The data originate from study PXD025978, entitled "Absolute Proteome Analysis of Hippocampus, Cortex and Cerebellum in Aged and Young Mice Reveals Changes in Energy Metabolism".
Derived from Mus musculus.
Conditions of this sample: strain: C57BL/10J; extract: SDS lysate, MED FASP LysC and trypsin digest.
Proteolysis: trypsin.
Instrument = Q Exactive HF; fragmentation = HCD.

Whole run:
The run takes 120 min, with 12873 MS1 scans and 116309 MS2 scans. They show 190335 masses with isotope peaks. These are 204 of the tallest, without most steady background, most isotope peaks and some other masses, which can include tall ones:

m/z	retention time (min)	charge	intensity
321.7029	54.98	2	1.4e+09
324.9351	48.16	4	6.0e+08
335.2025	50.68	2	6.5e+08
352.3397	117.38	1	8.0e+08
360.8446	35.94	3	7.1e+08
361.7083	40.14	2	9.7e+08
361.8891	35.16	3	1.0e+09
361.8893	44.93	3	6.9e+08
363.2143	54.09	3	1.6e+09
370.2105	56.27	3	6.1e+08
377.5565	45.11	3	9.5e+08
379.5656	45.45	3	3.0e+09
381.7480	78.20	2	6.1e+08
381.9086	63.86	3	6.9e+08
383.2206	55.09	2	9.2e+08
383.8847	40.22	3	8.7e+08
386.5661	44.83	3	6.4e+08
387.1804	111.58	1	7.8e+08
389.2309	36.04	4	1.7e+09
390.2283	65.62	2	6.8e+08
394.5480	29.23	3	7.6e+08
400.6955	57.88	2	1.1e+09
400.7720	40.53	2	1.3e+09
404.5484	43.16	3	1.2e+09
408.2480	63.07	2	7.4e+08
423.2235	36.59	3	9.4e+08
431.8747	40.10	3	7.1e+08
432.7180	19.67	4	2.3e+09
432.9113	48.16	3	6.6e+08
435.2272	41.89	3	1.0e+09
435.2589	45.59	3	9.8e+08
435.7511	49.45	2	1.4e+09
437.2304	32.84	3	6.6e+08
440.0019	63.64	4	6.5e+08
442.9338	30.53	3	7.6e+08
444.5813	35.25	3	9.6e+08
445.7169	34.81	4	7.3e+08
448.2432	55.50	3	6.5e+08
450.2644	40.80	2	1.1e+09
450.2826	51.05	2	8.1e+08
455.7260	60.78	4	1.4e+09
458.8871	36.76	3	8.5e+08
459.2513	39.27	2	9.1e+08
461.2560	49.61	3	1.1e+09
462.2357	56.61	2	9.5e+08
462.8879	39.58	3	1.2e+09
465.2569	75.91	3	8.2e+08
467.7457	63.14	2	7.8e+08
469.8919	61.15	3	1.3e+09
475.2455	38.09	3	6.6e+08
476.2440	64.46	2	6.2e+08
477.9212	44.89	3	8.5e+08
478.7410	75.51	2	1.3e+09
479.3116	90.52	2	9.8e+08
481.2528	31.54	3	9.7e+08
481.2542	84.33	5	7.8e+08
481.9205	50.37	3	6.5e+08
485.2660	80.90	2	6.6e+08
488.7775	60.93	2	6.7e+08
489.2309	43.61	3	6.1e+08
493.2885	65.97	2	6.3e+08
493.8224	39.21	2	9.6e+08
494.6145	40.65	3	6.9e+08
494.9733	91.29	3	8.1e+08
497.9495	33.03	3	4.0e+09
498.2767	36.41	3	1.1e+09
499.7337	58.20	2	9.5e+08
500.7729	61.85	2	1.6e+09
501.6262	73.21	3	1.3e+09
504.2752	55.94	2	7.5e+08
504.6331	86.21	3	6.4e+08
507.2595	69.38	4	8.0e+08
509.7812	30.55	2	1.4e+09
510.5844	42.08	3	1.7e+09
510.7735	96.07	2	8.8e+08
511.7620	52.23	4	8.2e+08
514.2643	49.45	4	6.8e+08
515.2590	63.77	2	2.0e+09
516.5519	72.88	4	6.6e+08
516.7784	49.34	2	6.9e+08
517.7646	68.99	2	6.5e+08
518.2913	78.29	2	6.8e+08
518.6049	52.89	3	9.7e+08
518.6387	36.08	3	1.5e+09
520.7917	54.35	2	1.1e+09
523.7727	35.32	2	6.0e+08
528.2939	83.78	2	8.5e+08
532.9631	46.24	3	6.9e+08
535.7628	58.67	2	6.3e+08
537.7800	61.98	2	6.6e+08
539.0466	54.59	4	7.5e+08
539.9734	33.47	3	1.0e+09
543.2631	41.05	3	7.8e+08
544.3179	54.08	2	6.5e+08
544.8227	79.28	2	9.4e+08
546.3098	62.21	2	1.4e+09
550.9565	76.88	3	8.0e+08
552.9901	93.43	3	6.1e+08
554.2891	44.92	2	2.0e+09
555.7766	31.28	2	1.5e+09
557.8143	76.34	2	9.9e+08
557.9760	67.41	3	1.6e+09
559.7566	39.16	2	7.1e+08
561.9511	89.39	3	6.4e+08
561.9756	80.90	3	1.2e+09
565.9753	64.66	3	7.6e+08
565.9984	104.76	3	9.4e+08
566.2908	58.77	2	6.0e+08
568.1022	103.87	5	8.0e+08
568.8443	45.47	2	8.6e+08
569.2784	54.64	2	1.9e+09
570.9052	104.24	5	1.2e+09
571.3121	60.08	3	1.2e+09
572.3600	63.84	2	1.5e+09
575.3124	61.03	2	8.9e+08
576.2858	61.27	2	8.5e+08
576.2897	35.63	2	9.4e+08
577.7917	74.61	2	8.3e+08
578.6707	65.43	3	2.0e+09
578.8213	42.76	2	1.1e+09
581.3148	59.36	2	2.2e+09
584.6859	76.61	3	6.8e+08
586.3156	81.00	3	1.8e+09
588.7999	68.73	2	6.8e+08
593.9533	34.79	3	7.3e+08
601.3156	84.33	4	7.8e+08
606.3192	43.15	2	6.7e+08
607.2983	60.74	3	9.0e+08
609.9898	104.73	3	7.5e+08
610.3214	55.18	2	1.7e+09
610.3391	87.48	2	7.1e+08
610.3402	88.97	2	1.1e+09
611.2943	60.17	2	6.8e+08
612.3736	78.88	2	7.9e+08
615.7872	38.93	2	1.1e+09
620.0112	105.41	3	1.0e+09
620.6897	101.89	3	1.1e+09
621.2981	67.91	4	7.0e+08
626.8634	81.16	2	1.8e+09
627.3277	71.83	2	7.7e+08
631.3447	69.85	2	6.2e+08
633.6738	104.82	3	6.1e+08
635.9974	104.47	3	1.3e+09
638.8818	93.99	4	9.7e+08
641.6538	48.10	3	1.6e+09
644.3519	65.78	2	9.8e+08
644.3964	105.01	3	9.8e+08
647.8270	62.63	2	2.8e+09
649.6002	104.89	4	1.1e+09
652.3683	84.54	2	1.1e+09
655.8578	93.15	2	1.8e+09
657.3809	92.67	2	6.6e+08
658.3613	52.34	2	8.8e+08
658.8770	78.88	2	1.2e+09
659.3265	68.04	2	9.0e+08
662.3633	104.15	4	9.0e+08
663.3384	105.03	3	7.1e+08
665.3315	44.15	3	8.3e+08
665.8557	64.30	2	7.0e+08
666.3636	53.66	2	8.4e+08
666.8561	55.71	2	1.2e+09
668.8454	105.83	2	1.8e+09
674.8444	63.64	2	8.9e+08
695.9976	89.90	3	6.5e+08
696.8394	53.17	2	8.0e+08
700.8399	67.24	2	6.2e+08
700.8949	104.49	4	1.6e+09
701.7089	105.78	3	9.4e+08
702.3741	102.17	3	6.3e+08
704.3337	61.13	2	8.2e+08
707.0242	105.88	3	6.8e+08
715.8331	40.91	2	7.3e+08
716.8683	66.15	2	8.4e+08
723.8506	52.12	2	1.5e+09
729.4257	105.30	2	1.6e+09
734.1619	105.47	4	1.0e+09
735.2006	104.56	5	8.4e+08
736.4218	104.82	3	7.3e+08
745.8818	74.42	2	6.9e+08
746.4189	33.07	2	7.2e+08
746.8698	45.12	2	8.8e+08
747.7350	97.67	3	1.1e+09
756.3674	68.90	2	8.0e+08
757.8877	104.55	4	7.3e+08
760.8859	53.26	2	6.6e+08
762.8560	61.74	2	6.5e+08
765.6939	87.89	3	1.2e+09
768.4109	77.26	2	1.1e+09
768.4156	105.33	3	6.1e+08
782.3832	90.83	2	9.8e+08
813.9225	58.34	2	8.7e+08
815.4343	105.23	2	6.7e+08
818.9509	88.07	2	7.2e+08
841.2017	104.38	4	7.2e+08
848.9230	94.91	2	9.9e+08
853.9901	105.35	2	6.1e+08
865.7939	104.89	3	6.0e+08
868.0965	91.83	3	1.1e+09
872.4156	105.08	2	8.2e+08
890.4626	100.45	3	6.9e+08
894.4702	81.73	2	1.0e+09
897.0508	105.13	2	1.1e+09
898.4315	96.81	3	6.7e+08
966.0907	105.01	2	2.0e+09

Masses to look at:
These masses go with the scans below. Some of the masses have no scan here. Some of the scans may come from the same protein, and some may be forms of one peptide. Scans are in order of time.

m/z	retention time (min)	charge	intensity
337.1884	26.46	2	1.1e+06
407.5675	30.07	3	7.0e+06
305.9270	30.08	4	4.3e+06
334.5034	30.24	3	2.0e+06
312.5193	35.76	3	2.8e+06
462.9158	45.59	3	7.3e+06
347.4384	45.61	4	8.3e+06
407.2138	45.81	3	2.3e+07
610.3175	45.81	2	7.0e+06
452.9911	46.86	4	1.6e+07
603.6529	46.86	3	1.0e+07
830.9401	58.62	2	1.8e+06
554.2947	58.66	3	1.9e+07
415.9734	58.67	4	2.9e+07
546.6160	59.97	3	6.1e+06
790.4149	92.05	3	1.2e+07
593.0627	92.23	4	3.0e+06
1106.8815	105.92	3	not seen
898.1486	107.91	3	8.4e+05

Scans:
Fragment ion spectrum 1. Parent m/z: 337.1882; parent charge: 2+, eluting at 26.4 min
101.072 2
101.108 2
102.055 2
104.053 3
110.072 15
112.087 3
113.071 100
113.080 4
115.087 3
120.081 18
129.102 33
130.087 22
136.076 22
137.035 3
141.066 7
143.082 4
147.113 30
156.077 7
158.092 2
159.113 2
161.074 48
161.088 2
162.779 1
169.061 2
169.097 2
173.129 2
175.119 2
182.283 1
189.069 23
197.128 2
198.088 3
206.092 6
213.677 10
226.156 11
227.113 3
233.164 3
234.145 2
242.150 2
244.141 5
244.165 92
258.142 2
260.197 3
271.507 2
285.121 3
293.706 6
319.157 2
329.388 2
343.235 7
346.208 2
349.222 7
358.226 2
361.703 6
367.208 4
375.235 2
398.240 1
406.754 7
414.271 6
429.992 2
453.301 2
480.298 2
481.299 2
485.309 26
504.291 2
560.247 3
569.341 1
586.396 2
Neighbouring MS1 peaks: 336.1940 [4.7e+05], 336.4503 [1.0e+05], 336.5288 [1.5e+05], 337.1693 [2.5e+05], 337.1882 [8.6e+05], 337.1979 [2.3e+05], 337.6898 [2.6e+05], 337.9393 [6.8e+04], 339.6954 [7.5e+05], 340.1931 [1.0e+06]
Best candidate: GMAAVPK
How sure: strong
Source protein: Glutamate decarboxylase 1 (Gad1, P48318)
Labelled peaks:
244.165  y2
161.074  a2
129.102  y1-H2O
147.113  y1
485.309  y5
189.069  b2
130.087  y1-NH3
226.156  y2-H2O
343.235  y3
414.271  y4
143.082  int AA
104.053  M immonium
115.087  int AA-CO
101.108  K immonium
197.128  int VP
242.150  int AAV

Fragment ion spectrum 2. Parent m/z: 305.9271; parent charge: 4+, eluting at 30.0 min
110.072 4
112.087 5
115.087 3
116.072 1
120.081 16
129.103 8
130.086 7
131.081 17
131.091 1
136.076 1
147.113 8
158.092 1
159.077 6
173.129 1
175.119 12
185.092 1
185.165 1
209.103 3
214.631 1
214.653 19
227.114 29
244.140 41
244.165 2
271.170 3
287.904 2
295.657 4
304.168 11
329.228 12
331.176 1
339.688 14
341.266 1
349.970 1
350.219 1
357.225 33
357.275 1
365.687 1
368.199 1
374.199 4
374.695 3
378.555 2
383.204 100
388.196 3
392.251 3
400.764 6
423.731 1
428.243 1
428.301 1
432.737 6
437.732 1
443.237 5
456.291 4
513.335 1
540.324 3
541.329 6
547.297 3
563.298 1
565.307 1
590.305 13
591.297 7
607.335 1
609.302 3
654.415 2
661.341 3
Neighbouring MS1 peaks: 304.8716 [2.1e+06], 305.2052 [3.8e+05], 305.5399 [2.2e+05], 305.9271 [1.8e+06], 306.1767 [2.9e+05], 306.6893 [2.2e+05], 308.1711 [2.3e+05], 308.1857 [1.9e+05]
Best candidate: SRLVSAFRER
How sure: very strong
Source protein: Glutamate decarboxylase 1 (Gad1, P48318)
Labelled peaks:
383.204  y6++
244.140  b2
357.225  b3
227.114  b2-NH3
131.081  int SA-CO
120.081  F immonium
339.688  y5++
590.305  y4-NH3
175.119  y1
329.228  a3
304.168  y4++
159.077  int SA
432.737  y7++
443.237  y3-NH3
112.087  R-NH3 immonium
456.291  b4
295.657  y4-NH3++
374.199  y6-H2O++
661.341  y5-NH3
378.555  y9+++
428.301  a4
331.176  y5-NH3++
423.731  y7-H2O++
607.335  y4
158.092  y1-NH3

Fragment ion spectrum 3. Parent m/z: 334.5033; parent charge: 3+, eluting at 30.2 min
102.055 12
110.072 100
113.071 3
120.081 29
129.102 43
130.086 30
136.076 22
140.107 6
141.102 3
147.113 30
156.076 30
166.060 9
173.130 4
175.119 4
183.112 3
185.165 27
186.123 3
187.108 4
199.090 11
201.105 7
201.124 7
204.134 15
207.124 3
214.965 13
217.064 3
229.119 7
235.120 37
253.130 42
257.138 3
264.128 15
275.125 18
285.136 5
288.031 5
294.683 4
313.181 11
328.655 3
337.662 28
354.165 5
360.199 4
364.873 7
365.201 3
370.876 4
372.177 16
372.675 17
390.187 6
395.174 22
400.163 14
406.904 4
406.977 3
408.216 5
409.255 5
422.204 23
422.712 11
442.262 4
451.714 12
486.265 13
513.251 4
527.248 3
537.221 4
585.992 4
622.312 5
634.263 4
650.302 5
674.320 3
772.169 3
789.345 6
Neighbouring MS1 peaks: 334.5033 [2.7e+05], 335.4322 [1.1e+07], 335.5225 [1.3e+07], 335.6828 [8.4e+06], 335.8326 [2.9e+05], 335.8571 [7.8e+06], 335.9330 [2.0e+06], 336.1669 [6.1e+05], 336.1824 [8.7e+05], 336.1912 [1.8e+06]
Best candidate: VLDFHHPH
How sure: very strong
Source protein: Glutamate decarboxylase 1 (Gad1, P48318)
Labelled peaks:
110.072  H immonium
253.130  y2
235.120  y2-H2O
156.076  y1
120.081  F immonium
337.662  y5++
185.165  a2
395.174  y6++
372.177  y3-H2O
264.128  y4++
400.163  int DFH
451.714  y7++
390.187  y3
789.345  y6
537.221  int DFHH
527.248  y4
674.320  y5

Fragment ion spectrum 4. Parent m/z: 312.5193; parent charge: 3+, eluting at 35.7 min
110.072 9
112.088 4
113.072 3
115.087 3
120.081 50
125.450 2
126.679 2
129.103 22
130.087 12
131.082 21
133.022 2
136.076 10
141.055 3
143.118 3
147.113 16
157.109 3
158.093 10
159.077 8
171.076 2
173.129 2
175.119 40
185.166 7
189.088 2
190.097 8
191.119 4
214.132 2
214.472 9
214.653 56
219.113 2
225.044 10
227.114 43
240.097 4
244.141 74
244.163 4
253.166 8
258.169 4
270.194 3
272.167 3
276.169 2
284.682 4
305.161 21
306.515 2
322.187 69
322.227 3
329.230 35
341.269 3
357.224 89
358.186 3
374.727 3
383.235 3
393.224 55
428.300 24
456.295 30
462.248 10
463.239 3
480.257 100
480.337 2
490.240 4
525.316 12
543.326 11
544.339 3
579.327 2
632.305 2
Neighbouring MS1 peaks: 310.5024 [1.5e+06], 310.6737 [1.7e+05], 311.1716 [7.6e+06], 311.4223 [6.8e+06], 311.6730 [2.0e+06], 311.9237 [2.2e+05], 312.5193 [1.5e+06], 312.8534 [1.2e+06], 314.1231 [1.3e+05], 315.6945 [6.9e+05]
Compared with scan 2, this peptide measures about 285.14 Da lighter. The peaks in common include scan 2's b2, b3, b4 and y1. Shifted by that mass: that scan's y4 to 322.187 (y2 here).
Best candidate: SRLVSAFR
How sure: very strong
Source protein: Glutamate decarboxylase 1 (Gad1, P48318)
Labelled peaks:
480.257  y4
357.224  b3
244.141  b2
322.187  y2
393.224  y3
120.081  F immonium
227.114  b2-NH3
175.119  y1
329.230  a3
456.295  b4
428.300  a4
131.082  int SA-CO
305.161  y2-NH3
525.316  b5-H2O
543.326  b5
462.248  y4-H2O
158.093  y1-NH3
159.077  int SA
191.119  int AF-CO
112.088  R-NH3 immonium
270.194  int RL
157.109  y1-H2O
272.167  b5++
219.113  int AF
579.327  y5
306.515  precursor-H2O+++

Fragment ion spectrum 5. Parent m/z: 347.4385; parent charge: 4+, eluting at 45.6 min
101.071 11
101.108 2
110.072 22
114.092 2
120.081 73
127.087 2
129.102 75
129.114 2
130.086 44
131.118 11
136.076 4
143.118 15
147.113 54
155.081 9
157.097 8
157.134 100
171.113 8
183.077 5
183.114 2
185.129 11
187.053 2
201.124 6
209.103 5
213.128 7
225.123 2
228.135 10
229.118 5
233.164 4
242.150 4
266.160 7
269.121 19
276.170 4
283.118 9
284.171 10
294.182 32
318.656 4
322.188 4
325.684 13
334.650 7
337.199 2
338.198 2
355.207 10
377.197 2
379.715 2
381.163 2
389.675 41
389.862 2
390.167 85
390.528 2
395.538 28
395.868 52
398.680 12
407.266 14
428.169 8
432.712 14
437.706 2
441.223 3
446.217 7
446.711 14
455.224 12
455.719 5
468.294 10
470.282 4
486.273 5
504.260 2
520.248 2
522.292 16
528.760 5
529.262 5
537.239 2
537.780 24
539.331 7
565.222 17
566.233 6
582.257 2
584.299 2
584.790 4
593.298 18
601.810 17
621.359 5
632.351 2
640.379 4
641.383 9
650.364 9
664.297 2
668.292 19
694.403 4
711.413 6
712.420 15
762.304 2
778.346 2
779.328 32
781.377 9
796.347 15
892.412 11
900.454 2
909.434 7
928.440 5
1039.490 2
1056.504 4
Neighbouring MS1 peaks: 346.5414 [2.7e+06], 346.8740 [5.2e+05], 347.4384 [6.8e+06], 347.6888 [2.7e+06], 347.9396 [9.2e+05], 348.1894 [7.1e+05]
Best candidate: AIQCGRHVDIFK
How sure: very strong
Source protein: Glutamate decarboxylase 1 (Gad1, P48318)
Labelled peaks:
157.134  a2
129.102  y1-H2O
120.081  F immonium
147.113  y1
130.086  y1-NH3
294.182  y2
537.780  y9++
110.072  H immonium
593.298  y10-NH3++
601.810  y10++
522.292  y4
407.266  y3
185.129  b2
101.071  Q immonium
529.262  y9-NH3++
486.273  y8++
621.359  y5
276.170  y2-H2O
379.715  y6++
101.108  K immonium
129.114  R immonium

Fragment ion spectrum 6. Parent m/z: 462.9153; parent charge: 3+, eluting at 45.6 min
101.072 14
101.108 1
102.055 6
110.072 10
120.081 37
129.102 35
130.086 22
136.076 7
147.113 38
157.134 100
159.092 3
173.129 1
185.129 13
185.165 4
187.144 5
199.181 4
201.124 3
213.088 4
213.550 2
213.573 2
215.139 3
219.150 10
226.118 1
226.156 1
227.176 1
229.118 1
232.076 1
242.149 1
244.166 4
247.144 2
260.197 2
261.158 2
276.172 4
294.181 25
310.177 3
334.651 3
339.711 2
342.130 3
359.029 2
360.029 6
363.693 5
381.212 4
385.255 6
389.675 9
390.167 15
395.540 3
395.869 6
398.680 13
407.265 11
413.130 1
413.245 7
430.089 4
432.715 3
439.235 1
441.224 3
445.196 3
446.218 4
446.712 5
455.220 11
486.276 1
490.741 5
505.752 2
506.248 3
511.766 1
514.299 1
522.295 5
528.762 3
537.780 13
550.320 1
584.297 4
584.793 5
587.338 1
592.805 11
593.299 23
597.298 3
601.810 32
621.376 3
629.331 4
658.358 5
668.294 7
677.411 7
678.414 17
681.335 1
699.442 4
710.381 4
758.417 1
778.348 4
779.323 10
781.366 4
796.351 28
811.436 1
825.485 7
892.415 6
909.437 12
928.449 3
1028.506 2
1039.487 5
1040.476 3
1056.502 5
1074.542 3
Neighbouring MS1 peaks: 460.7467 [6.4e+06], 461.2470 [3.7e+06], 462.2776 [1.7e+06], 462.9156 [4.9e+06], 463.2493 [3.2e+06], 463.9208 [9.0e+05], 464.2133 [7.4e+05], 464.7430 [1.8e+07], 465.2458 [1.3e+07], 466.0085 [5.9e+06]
Same neutral mass as scan 5, in a different charge state and at about the same time. Recurring here: scan 5's b2, y1, y2, y3, y4, y8++, y9++ and y10++.
Best candidate: AIQCGRHVDIFK
How sure: very strong
Source protein: Glutamate decarboxylase 1 (Gad1, P48318)
Labelled peaks:
157.134  a2
147.113  y1
120.081  F immonium
129.102  y1-H2O
601.810  y10++
294.181  y2
593.299  y10-NH3++
130.086  y1-NH3
101.072  Q immonium
185.129  b2
537.780  y9++
407.265  y3
592.805  y10-H2O++
110.072  H immonium
522.295  y4
490.741  b9++
658.358  y11++
276.172  y2-H2O
201.124  int DI-CO
445.196  int QCGR
261.158  int IF
242.149  int IQ
229.118  int DI
101.108  K immonium
486.276  y8++
439.235  y11+++
232.076  int QC
758.417  y6

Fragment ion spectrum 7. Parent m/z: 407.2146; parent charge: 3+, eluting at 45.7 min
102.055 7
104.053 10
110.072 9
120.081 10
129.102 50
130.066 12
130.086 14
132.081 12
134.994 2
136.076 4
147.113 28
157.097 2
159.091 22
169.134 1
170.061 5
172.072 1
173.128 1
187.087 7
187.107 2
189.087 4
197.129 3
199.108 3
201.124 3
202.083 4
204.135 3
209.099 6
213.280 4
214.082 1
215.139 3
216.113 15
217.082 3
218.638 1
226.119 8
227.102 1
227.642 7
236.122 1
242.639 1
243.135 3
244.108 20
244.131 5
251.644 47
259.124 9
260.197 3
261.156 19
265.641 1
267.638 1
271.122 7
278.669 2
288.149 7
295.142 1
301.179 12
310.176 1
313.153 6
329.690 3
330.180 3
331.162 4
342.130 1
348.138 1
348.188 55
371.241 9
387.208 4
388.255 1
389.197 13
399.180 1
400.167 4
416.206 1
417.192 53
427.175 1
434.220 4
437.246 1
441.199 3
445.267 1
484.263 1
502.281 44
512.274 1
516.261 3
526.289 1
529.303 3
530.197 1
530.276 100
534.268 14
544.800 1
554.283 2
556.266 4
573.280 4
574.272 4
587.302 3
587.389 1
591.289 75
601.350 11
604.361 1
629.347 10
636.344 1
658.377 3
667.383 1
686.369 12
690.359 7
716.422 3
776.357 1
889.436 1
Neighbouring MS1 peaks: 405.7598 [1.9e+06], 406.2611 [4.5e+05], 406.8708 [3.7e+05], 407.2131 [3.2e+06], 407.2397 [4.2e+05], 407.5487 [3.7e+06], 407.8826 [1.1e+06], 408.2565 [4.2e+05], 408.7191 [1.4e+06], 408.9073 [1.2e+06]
Best candidate: MREIVGWSNK
How sure: very strong
Source protein: Glutamate decarboxylase 1 (Gad1, P48318)
Labelled peaks:
530.276  b4
591.289  y5
348.188  y3
417.192  b3
129.102  y1-H2O
502.281  a4
147.113  y1
159.091  W immonium
244.108  int GW
261.156  y2
216.113  int GW-CO
534.268  y4
130.086  y1-NH3
389.197  a3
686.369  b6
601.350  a5
104.053  M immonium
629.347  b5
259.124  y4-NH3++
271.122  b2-NH3
690.359  y6
288.149  b2
102.055  E immonium
209.099  b3++
244.131  y2-NH3
202.083  int SN
400.167  b3-NH3
573.280  y5-H2O
331.162  y3-NH3
516.261  y4-H2O
243.135  int EI
330.180  y3-H2O
215.139  int EI-CO
157.097  int VG
544.800  y9++
399.180  b3-H2O
267.638  y4++
265.641  b4++

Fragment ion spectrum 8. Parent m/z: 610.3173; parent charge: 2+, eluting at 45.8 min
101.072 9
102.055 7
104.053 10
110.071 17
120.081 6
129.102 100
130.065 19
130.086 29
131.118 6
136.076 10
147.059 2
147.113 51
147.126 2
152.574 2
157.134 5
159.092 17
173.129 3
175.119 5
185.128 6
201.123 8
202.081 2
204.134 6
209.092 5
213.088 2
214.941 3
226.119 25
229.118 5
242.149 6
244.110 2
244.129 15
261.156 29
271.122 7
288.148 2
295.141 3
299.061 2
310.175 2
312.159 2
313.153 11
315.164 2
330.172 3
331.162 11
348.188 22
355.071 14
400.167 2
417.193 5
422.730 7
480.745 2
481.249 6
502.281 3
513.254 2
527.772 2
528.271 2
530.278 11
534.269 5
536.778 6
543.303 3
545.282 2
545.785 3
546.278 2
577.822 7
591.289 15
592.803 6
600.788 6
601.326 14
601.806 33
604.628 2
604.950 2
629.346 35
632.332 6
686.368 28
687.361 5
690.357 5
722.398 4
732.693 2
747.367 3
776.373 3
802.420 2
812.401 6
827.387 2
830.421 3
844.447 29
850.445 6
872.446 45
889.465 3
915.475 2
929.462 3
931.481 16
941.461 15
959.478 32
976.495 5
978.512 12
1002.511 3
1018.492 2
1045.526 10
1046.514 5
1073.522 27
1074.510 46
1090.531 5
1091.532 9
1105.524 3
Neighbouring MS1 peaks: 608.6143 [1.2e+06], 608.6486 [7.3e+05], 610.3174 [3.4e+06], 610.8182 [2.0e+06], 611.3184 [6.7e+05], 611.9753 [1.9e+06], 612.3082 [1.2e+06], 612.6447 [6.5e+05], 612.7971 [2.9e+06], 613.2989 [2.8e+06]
The same neutral mass as scan 7, at another charge and at about the same time. Shared peaks include scan 7's b5, b6, y1, y2, y3, y4, y5 and y6.
Best candidate: MREIVGWSNK
How sure: very strong
Source protein: Glutamate decarboxylase 1 (Gad1, P48318)
Labelled peaks:
129.102  y1-H2O
147.113  y1
872.446  b7
629.346  b5
601.806  precursor-NH3++
959.478  b8
261.156  y2
130.086  y1-NH3
844.447  a7
686.368  b6
1073.522  b9
348.188  y3
159.092  W immonium
931.481  a8
591.289  y5
244.129  y2-NH3
941.461  b8-H2O
530.278  b4
331.162  y3-NH3
1045.526  a9
104.053  M immonium
271.122  b2-NH3
102.055  E immonium
417.193  b3
690.357  y6
534.269  y4
502.281  a4
400.167  b3-NH3
288.148  b2
244.110  int GW
202.081  int SN
513.254  b4-NH3

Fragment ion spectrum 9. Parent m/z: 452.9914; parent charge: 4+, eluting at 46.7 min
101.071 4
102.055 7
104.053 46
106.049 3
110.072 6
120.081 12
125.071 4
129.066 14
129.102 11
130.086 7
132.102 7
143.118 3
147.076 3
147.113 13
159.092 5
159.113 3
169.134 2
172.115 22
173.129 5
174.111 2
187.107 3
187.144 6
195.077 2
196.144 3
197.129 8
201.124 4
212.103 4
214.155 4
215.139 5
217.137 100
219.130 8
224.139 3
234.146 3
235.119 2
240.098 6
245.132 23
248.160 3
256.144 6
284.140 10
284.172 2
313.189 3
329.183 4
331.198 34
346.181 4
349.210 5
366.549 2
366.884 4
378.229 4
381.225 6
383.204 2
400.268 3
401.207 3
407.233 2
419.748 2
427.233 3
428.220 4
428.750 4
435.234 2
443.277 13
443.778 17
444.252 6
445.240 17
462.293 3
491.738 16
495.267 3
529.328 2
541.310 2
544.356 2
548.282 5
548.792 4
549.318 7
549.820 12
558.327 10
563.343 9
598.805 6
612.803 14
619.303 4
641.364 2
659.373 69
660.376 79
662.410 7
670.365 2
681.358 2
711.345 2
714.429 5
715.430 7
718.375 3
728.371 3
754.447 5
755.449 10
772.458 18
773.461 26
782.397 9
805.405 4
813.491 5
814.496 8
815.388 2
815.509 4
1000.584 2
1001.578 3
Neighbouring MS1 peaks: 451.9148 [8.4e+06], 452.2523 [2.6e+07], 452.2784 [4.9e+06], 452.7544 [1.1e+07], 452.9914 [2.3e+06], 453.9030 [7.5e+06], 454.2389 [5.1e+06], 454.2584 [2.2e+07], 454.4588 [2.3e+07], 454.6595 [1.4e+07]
Best candidate: LSGIERANSVTWNPHK
How sure: strong
Source protein: Glutamate decarboxylase 1 (Gad1, P48318)
Labelled peaks:
147.113  y1
129.102  y1-H2O
782.397  y6
130.086  y1-NH3
102.055  E immonium
381.225  y3
110.072  H immonium
159.092  W immonium
173.129  a2
201.124  b2
495.267  y4
711.345  y12-NH3++
284.172  y2
Likely interfering peptide: QLVTITTK [z=2] - y2 248.160, y3 349.210, y4 462.293, y5 563.343, y6 662.410

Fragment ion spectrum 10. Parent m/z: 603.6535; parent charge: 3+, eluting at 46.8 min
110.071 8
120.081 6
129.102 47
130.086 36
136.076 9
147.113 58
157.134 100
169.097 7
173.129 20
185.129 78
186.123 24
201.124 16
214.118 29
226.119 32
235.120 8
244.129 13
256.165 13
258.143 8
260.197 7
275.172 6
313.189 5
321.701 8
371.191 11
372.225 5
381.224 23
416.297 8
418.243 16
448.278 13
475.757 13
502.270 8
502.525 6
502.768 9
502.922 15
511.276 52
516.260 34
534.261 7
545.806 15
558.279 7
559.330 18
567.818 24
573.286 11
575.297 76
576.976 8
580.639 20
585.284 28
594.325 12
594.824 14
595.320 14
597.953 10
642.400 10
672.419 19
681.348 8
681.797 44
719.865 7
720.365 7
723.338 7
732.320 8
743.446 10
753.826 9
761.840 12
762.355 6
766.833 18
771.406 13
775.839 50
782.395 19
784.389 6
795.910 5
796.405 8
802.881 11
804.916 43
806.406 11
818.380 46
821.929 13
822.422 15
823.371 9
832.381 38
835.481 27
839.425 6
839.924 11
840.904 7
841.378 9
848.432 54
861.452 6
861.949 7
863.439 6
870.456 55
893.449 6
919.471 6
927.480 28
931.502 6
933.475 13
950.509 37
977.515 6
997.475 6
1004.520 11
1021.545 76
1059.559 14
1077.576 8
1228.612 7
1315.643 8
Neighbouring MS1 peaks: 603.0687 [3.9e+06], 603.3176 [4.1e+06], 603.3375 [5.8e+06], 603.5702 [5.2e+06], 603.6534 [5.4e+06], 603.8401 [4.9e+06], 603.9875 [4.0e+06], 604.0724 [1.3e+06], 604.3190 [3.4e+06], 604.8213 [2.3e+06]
Same neutral mass as scan 9, at another charge and at about the same time. Recurring here: that scan's b2, y1, y3 and y6.
Best candidate: LSGIERANSVTWNPHK
How sure: very strong
Source protein: Glutamate decarboxylase 1 (Gad1, P48318)
Labelled peaks:
147.113  y1
848.432  y15++
129.102  y1-H2O
804.916  y14++
130.086  y1-NH3
381.224  y3
173.129  a2
782.395  y6
201.124  b2
839.924  y15-NH3++
110.071  H immonium
258.143  b3
681.348  y5
796.405  y14-NH3++
720.365  y12++ 13C
719.865  y12++
839.425  y15-H2O++
795.910  y14-H2O++
Likely interfering peptide: ALADYIRQQK [z=2] - b2 185.129, b3 256.165, y2 275.172, b4 371.191, y4 559.330, y5 672.419, y6 835.481, b8 931.502, y7 950.509, y8 1021.545, b9 1059.559

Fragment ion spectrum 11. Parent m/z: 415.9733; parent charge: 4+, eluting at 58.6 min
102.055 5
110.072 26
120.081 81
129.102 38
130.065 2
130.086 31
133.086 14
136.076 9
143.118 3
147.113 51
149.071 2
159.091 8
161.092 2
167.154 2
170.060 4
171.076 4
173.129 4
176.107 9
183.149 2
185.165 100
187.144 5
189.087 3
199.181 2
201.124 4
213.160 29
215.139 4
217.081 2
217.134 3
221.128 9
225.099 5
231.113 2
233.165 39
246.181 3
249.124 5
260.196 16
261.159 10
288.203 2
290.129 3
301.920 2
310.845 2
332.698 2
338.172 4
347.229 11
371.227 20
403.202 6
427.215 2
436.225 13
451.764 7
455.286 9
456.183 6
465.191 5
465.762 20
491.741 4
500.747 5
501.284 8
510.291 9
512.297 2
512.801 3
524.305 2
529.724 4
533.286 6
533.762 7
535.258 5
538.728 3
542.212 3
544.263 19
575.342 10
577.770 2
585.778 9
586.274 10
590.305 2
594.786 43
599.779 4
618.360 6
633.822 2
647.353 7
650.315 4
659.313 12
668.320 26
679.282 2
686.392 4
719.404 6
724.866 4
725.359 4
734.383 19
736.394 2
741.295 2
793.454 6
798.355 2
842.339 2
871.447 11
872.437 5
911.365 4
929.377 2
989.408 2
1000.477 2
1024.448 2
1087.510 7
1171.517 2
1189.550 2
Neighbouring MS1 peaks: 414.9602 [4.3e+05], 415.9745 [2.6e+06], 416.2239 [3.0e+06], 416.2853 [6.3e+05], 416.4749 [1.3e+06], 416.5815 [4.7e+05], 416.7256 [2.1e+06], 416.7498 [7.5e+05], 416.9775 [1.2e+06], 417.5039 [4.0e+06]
Best candidate: LVLFTSEHSHYSIK
How sure: very strong
Source protein: Glutamate decarboxylase 1 (Gad1, P48318)
Labelled peaks:
185.165  a2
120.081  F immonium
147.113  y1
594.786  y10++
233.165  int LF-CO
129.102  y1-H2O
130.086  y1-NH3
213.160  b2
668.320  y11++
110.072  H immonium
544.263  y9++
734.383  y6
260.196  y2
436.225  y7++
659.313  y11-H2O++
347.229  y3
871.447  y7
586.274  y10-NH3++
261.159  int LF
221.128  int FT-CO
510.291  y4
585.778  y10-H2O++
136.076  Y immonium
647.353  y5
1087.510  y9
500.747  y8++
102.055  E immonium
249.124  int FT
225.099  int HS
535.258  y9-H2O++
173.129  int SI-CO
201.124  int SI
171.076  int TS-H2O
491.741  y8-H2O++
724.866  y12++
189.087  int TS
217.081  int SE
231.113  int FT-H2O
161.092  int TS-CO
427.215  y7-H2O++
1000.477  y8

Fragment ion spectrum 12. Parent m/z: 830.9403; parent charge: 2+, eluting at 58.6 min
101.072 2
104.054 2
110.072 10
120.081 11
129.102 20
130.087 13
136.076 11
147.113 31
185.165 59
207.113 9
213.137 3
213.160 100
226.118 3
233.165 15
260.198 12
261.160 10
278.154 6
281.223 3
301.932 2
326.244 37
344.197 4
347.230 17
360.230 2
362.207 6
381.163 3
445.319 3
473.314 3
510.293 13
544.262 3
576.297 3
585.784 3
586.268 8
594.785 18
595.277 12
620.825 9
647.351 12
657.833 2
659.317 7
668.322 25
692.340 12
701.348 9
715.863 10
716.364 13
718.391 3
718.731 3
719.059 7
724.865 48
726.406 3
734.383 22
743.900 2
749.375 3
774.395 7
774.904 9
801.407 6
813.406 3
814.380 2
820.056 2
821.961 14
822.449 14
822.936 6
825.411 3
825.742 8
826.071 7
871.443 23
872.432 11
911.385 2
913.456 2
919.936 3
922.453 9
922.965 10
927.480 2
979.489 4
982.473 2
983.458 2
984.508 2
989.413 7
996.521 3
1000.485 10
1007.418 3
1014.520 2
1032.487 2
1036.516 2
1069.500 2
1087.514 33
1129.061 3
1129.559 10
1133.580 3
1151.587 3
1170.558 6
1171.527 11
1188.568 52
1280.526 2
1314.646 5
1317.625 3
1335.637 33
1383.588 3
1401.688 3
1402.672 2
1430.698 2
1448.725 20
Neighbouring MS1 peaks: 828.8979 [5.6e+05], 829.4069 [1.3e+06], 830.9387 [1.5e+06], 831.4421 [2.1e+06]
The same neutral mass as scan 11, at another charge and at about the same time. Shared peaks include scan 11's y6, y7, y8, y9, y9++, y10++, y11++ and y12++.
Best candidate: LVLFTSEHSHYSIK
How sure: very strong
Source protein: Glutamate decarboxylase 1 (Gad1, P48318)
Labelled peaks:
213.160  b2
185.165  a2
1188.568  y10
724.865  y12++
326.244  b3
1087.514  y9
1335.637  y11
147.113  y1
668.322  y11++
871.443  y7
734.383  y6
129.102  y1-H2O
1448.725  y12
594.785  y10++
347.230  y3
233.165  int LF-CO
130.087  y1-NH3
716.364  y12-H2O++ 13C
510.293  y4
647.351  y5
260.198  y2
692.340  b12-H2O++
136.076  Y immonium
1171.527  y10-NH3
120.081  F immonium
261.160  int LF
715.863  y12-H2O++
110.072  H immonium
1000.485  y8
774.904  y13++ 13C
701.348  b12++
586.268  y10-NH3++
659.317  y11-H2O++
774.395  y13++
362.207  int LFT
1170.558  y10-H2O
1314.646  b11
344.197  int LFT-H2O
1401.688  b12
1151.587  b10
544.262  y9++
1133.580  b10-H2O
1317.625  y11-H2O
473.314  b4
996.521  b9-H2O
445.319  a4
585.784  y10-H2O++
576.297  b10++
1069.500  y9-H2O
1430.698  y12-H2O
360.230  int VLF
657.833  b11++
982.473  y8-H2O
983.458  y8-NH3
1014.520  b9

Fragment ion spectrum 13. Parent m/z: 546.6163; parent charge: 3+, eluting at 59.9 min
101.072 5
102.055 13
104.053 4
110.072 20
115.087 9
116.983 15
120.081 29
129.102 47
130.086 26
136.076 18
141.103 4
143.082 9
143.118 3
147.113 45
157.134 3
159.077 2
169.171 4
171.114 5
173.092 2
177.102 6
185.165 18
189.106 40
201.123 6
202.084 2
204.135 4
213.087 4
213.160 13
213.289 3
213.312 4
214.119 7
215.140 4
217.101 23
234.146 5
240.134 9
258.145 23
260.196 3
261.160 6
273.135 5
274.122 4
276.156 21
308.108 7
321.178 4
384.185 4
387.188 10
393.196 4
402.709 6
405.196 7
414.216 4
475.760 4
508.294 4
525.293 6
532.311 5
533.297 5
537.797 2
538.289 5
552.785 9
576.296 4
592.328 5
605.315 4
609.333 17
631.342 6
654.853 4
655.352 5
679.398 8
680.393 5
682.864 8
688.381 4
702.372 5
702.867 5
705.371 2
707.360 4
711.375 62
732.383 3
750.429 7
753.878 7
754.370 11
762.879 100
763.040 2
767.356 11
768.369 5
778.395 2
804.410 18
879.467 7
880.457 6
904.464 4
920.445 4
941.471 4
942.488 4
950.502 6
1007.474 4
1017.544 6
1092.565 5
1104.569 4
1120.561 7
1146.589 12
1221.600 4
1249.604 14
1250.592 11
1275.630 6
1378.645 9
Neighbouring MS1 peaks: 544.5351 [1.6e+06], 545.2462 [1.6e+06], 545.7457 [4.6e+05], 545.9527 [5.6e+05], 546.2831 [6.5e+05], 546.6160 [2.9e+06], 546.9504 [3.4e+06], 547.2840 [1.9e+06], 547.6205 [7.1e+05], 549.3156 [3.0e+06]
Best candidate: ICGFLQRTNSLEEK
How sure: very strong
Source protein: Glutamate decarboxylase 1 (Gad1, P48318)
Labelled peaks:
762.879  y13++
711.375  y12++
129.102  y1-H2O
147.113  y1
189.106  a2
120.081  F immonium
130.086  y1-NH3
258.145  y2-H2O
217.101  b2
276.156  y2
609.333  y10++
102.055  E immonium
754.370  y13-NH3++
387.188  y3-H2O
552.785  y9++
682.864  y11++
753.878  y13-H2O++
1120.561  b10
308.108  int CGF
405.196  y3
201.123  int SL
261.160  int FL
101.072  Q immonium
702.867  y12-NH3++
702.372  y12-H2O++
1092.565  a10
605.315  y5
1104.569  y9
274.122  b3
202.084  int NS

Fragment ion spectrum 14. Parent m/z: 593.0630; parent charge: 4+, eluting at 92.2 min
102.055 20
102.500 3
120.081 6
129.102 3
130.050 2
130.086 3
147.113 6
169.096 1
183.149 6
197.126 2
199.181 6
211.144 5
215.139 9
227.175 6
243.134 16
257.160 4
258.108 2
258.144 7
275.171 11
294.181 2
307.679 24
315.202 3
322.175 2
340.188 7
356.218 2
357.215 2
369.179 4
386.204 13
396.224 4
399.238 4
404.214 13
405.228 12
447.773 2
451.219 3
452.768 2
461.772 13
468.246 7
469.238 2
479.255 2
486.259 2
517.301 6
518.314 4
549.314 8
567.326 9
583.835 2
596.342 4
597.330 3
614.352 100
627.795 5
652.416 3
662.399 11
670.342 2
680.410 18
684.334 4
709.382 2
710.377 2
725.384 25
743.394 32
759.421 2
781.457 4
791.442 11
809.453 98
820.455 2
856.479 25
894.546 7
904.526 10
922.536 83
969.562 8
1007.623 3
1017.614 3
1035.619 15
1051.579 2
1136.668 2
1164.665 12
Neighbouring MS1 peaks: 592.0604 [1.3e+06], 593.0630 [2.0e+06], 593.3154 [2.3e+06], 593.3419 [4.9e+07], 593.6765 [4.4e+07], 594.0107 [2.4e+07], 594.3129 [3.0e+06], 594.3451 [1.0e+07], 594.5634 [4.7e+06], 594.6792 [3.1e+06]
Best candidate: FRRTETDFSNLFAQDLLPAK
How sure: weak
Source protein: Glutamate decarboxylase 1 (Gad1, P48318), if the peptide is right
Labelled peaks:
102.055  E immonium
549.314  y10-H2O++
120.081  F immonium
147.113  y1
627.795  b10++
684.334  b11++
129.102  y1-H2O
130.086  y1-NH3
315.202  y3
Likely interfering peptide: EIRPALELLEPIEQK [z=3] - b2 243.134, y2 275.171, b3 399.238, y3 404.214, y4 517.301, b5 567.326, y5 614.352, b6 680.410, y6 743.394, b7 809.453, y7 856.479, b8 922.536, y8 969.562, b9 1035.619, b10 1164.665

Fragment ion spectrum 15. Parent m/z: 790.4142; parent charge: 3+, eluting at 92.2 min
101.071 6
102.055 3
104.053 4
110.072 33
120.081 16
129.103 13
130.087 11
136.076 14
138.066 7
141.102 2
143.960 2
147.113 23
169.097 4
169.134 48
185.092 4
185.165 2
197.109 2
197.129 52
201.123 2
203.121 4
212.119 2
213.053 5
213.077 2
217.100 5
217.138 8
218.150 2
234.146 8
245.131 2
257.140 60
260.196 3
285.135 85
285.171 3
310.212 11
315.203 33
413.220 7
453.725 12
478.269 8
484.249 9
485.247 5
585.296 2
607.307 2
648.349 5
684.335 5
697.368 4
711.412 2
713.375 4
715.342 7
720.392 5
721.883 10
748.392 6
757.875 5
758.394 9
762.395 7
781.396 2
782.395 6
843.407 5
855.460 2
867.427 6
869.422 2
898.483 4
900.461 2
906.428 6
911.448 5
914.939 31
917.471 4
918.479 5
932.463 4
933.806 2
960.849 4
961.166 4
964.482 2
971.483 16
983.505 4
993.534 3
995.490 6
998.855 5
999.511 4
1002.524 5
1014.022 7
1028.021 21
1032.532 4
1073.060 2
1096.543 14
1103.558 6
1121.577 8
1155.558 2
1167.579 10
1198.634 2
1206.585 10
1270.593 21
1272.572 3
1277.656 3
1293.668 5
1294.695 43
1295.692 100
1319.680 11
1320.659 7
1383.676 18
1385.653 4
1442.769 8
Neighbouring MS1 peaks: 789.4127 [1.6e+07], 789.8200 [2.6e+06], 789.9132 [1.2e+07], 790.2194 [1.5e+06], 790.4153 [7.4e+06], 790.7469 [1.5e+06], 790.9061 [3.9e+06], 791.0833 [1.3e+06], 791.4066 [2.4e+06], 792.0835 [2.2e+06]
Best candidate: FRRTETDFSNLFAQDLLPAK
How sure: strong
Source protein: Glutamate decarboxylase 1 (Gad1, P48318)
Labelled peaks:
315.203  y3
914.939  b15++
147.113  y1
1028.021  b17++
971.483  b16++
120.081  F immonium
129.103  y1-H2O
453.725  b7++
130.087  y1-NH3
101.071  Q immonium
1103.558  b19-NH3++
684.335  b11++
757.875  b12++
102.055  E immonium
201.123  y2-NH3
218.150  y2
781.396  y14-NH3++

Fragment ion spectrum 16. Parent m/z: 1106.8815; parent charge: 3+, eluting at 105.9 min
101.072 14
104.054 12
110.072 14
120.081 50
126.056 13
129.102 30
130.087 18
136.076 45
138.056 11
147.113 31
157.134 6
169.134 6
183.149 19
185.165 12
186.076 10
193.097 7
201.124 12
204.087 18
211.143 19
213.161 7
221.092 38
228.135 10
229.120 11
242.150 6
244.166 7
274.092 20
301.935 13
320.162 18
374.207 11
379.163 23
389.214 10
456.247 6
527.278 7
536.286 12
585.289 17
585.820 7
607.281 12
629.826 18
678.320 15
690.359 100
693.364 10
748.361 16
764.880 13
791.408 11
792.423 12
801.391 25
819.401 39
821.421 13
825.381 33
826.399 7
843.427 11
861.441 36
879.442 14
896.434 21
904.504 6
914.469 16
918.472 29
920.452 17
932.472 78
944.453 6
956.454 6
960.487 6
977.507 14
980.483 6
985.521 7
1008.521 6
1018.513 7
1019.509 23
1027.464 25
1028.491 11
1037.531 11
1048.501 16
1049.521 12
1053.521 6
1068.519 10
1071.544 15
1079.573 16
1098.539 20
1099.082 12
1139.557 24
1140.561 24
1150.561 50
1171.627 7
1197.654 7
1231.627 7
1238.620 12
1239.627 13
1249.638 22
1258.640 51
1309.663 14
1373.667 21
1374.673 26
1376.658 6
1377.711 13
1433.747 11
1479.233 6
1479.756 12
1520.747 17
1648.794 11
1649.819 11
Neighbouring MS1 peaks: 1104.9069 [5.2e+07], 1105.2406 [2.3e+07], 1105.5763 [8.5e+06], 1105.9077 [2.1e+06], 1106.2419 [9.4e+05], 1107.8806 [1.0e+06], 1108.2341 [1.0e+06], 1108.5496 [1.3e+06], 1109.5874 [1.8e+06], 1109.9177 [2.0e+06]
Best candidate: GYVPLYVNATAGTTVYGAFDPIQEIADICEK
How sure: very strong
Source protein: Glutamate decarboxylase 1 (Gad1, P48318)
Labelled peaks:
1258.640  y11
120.081  F immonium
136.076  Y immonium
221.092  b2
147.113  y1
129.102  y1-H2O
1374.673  y12 13C
379.163  y3
1373.667  y12
130.087  y1-NH3
629.826  y11++
320.162  b3
1520.747  y13
920.452  y8
1048.501  y9
678.320  y6
101.072  Q immonium
977.507  b9
607.281  y5
792.423  b7
374.207  int PLY
791.408  y7
1648.794  y15
693.364  b6
193.097  a2
960.487  b9-NH3

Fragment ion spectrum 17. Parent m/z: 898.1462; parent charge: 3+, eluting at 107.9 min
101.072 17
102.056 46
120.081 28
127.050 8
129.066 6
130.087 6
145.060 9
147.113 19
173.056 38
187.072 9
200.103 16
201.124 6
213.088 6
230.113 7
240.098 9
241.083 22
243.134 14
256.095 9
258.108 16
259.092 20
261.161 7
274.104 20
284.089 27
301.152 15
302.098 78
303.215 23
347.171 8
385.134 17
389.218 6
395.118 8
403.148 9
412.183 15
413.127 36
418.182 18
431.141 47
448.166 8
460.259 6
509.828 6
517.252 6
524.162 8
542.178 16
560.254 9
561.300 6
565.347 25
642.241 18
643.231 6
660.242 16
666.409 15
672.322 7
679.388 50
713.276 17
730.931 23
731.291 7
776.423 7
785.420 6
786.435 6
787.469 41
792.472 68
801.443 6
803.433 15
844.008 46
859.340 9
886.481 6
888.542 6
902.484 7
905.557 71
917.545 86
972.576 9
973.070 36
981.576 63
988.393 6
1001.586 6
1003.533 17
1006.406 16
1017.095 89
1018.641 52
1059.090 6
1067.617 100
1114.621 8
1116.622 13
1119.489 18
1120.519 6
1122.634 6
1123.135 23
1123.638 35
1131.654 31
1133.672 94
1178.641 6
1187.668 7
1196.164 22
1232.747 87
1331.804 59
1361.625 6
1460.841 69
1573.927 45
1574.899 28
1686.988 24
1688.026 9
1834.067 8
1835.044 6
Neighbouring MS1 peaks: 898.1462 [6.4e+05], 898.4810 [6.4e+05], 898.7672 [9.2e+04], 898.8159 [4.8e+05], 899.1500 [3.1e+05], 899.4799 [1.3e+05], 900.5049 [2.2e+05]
Best candidate: N[Deamidated]GEEQTAQFLLEVVDILLNYVRK
How sure: very strong
Source protein: Glutamate decarboxylase 1 (Gad1, P48318)
Labelled peaks:
1067.617  y18++
1133.672  y9
1017.095  y17++
1232.747  y10
917.545  y15++
302.098  b3
905.557  y7
1460.841  y12
792.472  y6
981.576  y16++
1331.804  y11
1018.641  y8
679.388  y5
431.141  b4
102.056  E immonium
844.008  y14++
1573.927  y13
787.469  y13++
173.056  b2
413.127  b4-H2O
973.070  y16-NH3++
1123.638  y19-NH3++ 13C
1131.654  y19++
120.081  F immonium
284.089  b3-H2O
565.347  y4
1686.988  y14
1123.135  y19-NH3++
303.215  y2
730.931  y12++
1196.164  y20++
241.083  int EE-H2O
259.092  int EE
274.104  a3
147.113  y1
1119.489  b10
642.241  b6-H2O
101.072  Q immonium
713.276  b7-H2O
258.108  int EQ
542.178  b5-NH3
200.103  int AQ
660.242  b6
1006.406  b9
301.152  int QTA
666.409  y11++
243.134  int LE
1116.622  y9-NH3
403.148  a4
145.060  a2
240.098  int EQ-H2O
972.576  y16-H2O++
187.072  int GE
859.340  b8
1834.067  y15
347.171  int AQF
1187.668  y20-NH3++
261.161  int FL
731.291  b7
230.113  int QT
130.087  y1-NH3
643.231  b6-NH3
1059.090  y18-NH3++
1122.634  y19-H2O++
509.828  y8++
389.218  int QFL
460.259  int AQFL
888.542  y7-NH3
988.393  b9-H2O
1361.625  b12

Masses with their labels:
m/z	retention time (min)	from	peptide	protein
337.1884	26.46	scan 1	GMAAVPK	Gad1
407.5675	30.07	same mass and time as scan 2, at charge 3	SRLVSAFRER	Gad1
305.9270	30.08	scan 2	SRLVSAFRER	Gad1
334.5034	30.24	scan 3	VLDFHHPH	Gad1
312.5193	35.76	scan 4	SRLVSAFR	Gad1
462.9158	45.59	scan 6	AIQCGRHVDIFK	Gad1
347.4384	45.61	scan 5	AIQCGRHVDIFK	Gad1
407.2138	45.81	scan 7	MREIVGWSNK	Gad1
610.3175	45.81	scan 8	MREIVGWSNK	Gad1
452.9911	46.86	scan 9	LSGIERANSVTWNPHK	Gad1
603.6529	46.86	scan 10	LSGIERANSVTWNPHK	Gad1
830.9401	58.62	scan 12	LVLFTSEHSHYSIK	Gad1
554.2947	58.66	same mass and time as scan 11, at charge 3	LVLFTSEHSHYSIK	Gad1
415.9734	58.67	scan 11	LVLFTSEHSHYSIK	Gad1
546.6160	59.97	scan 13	ICGFLQRTNSLEEK	Gad1
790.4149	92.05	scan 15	FRRTETDFSNLFAQDLLPAK	Gad1
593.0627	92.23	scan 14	FRRTETDFSNLFAQDLLPAK (uncertain)	Gad1, if the peptide is right
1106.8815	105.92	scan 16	GYVPLYVNATAGTTVYGAFDPIQEIADICEK	Gad1
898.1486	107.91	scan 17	N[Deamidated]GEEQTAQFLLEVVDILLNYVRK	Gad1

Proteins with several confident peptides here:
- Scans 1, 2, 3, 4, 5, 6, 7, 8, 9, 10, 11, 12, 13, 15, 16 and 17: 12 peptides of Glutamate decarboxylase 1 (Gad1, P48318). These scans cover residues 46-69, 87-129, 137-144, 232-241, 274-294, 334-364, 389-404 and 451-462 of its 593 residues. Scan 14 may belong here too.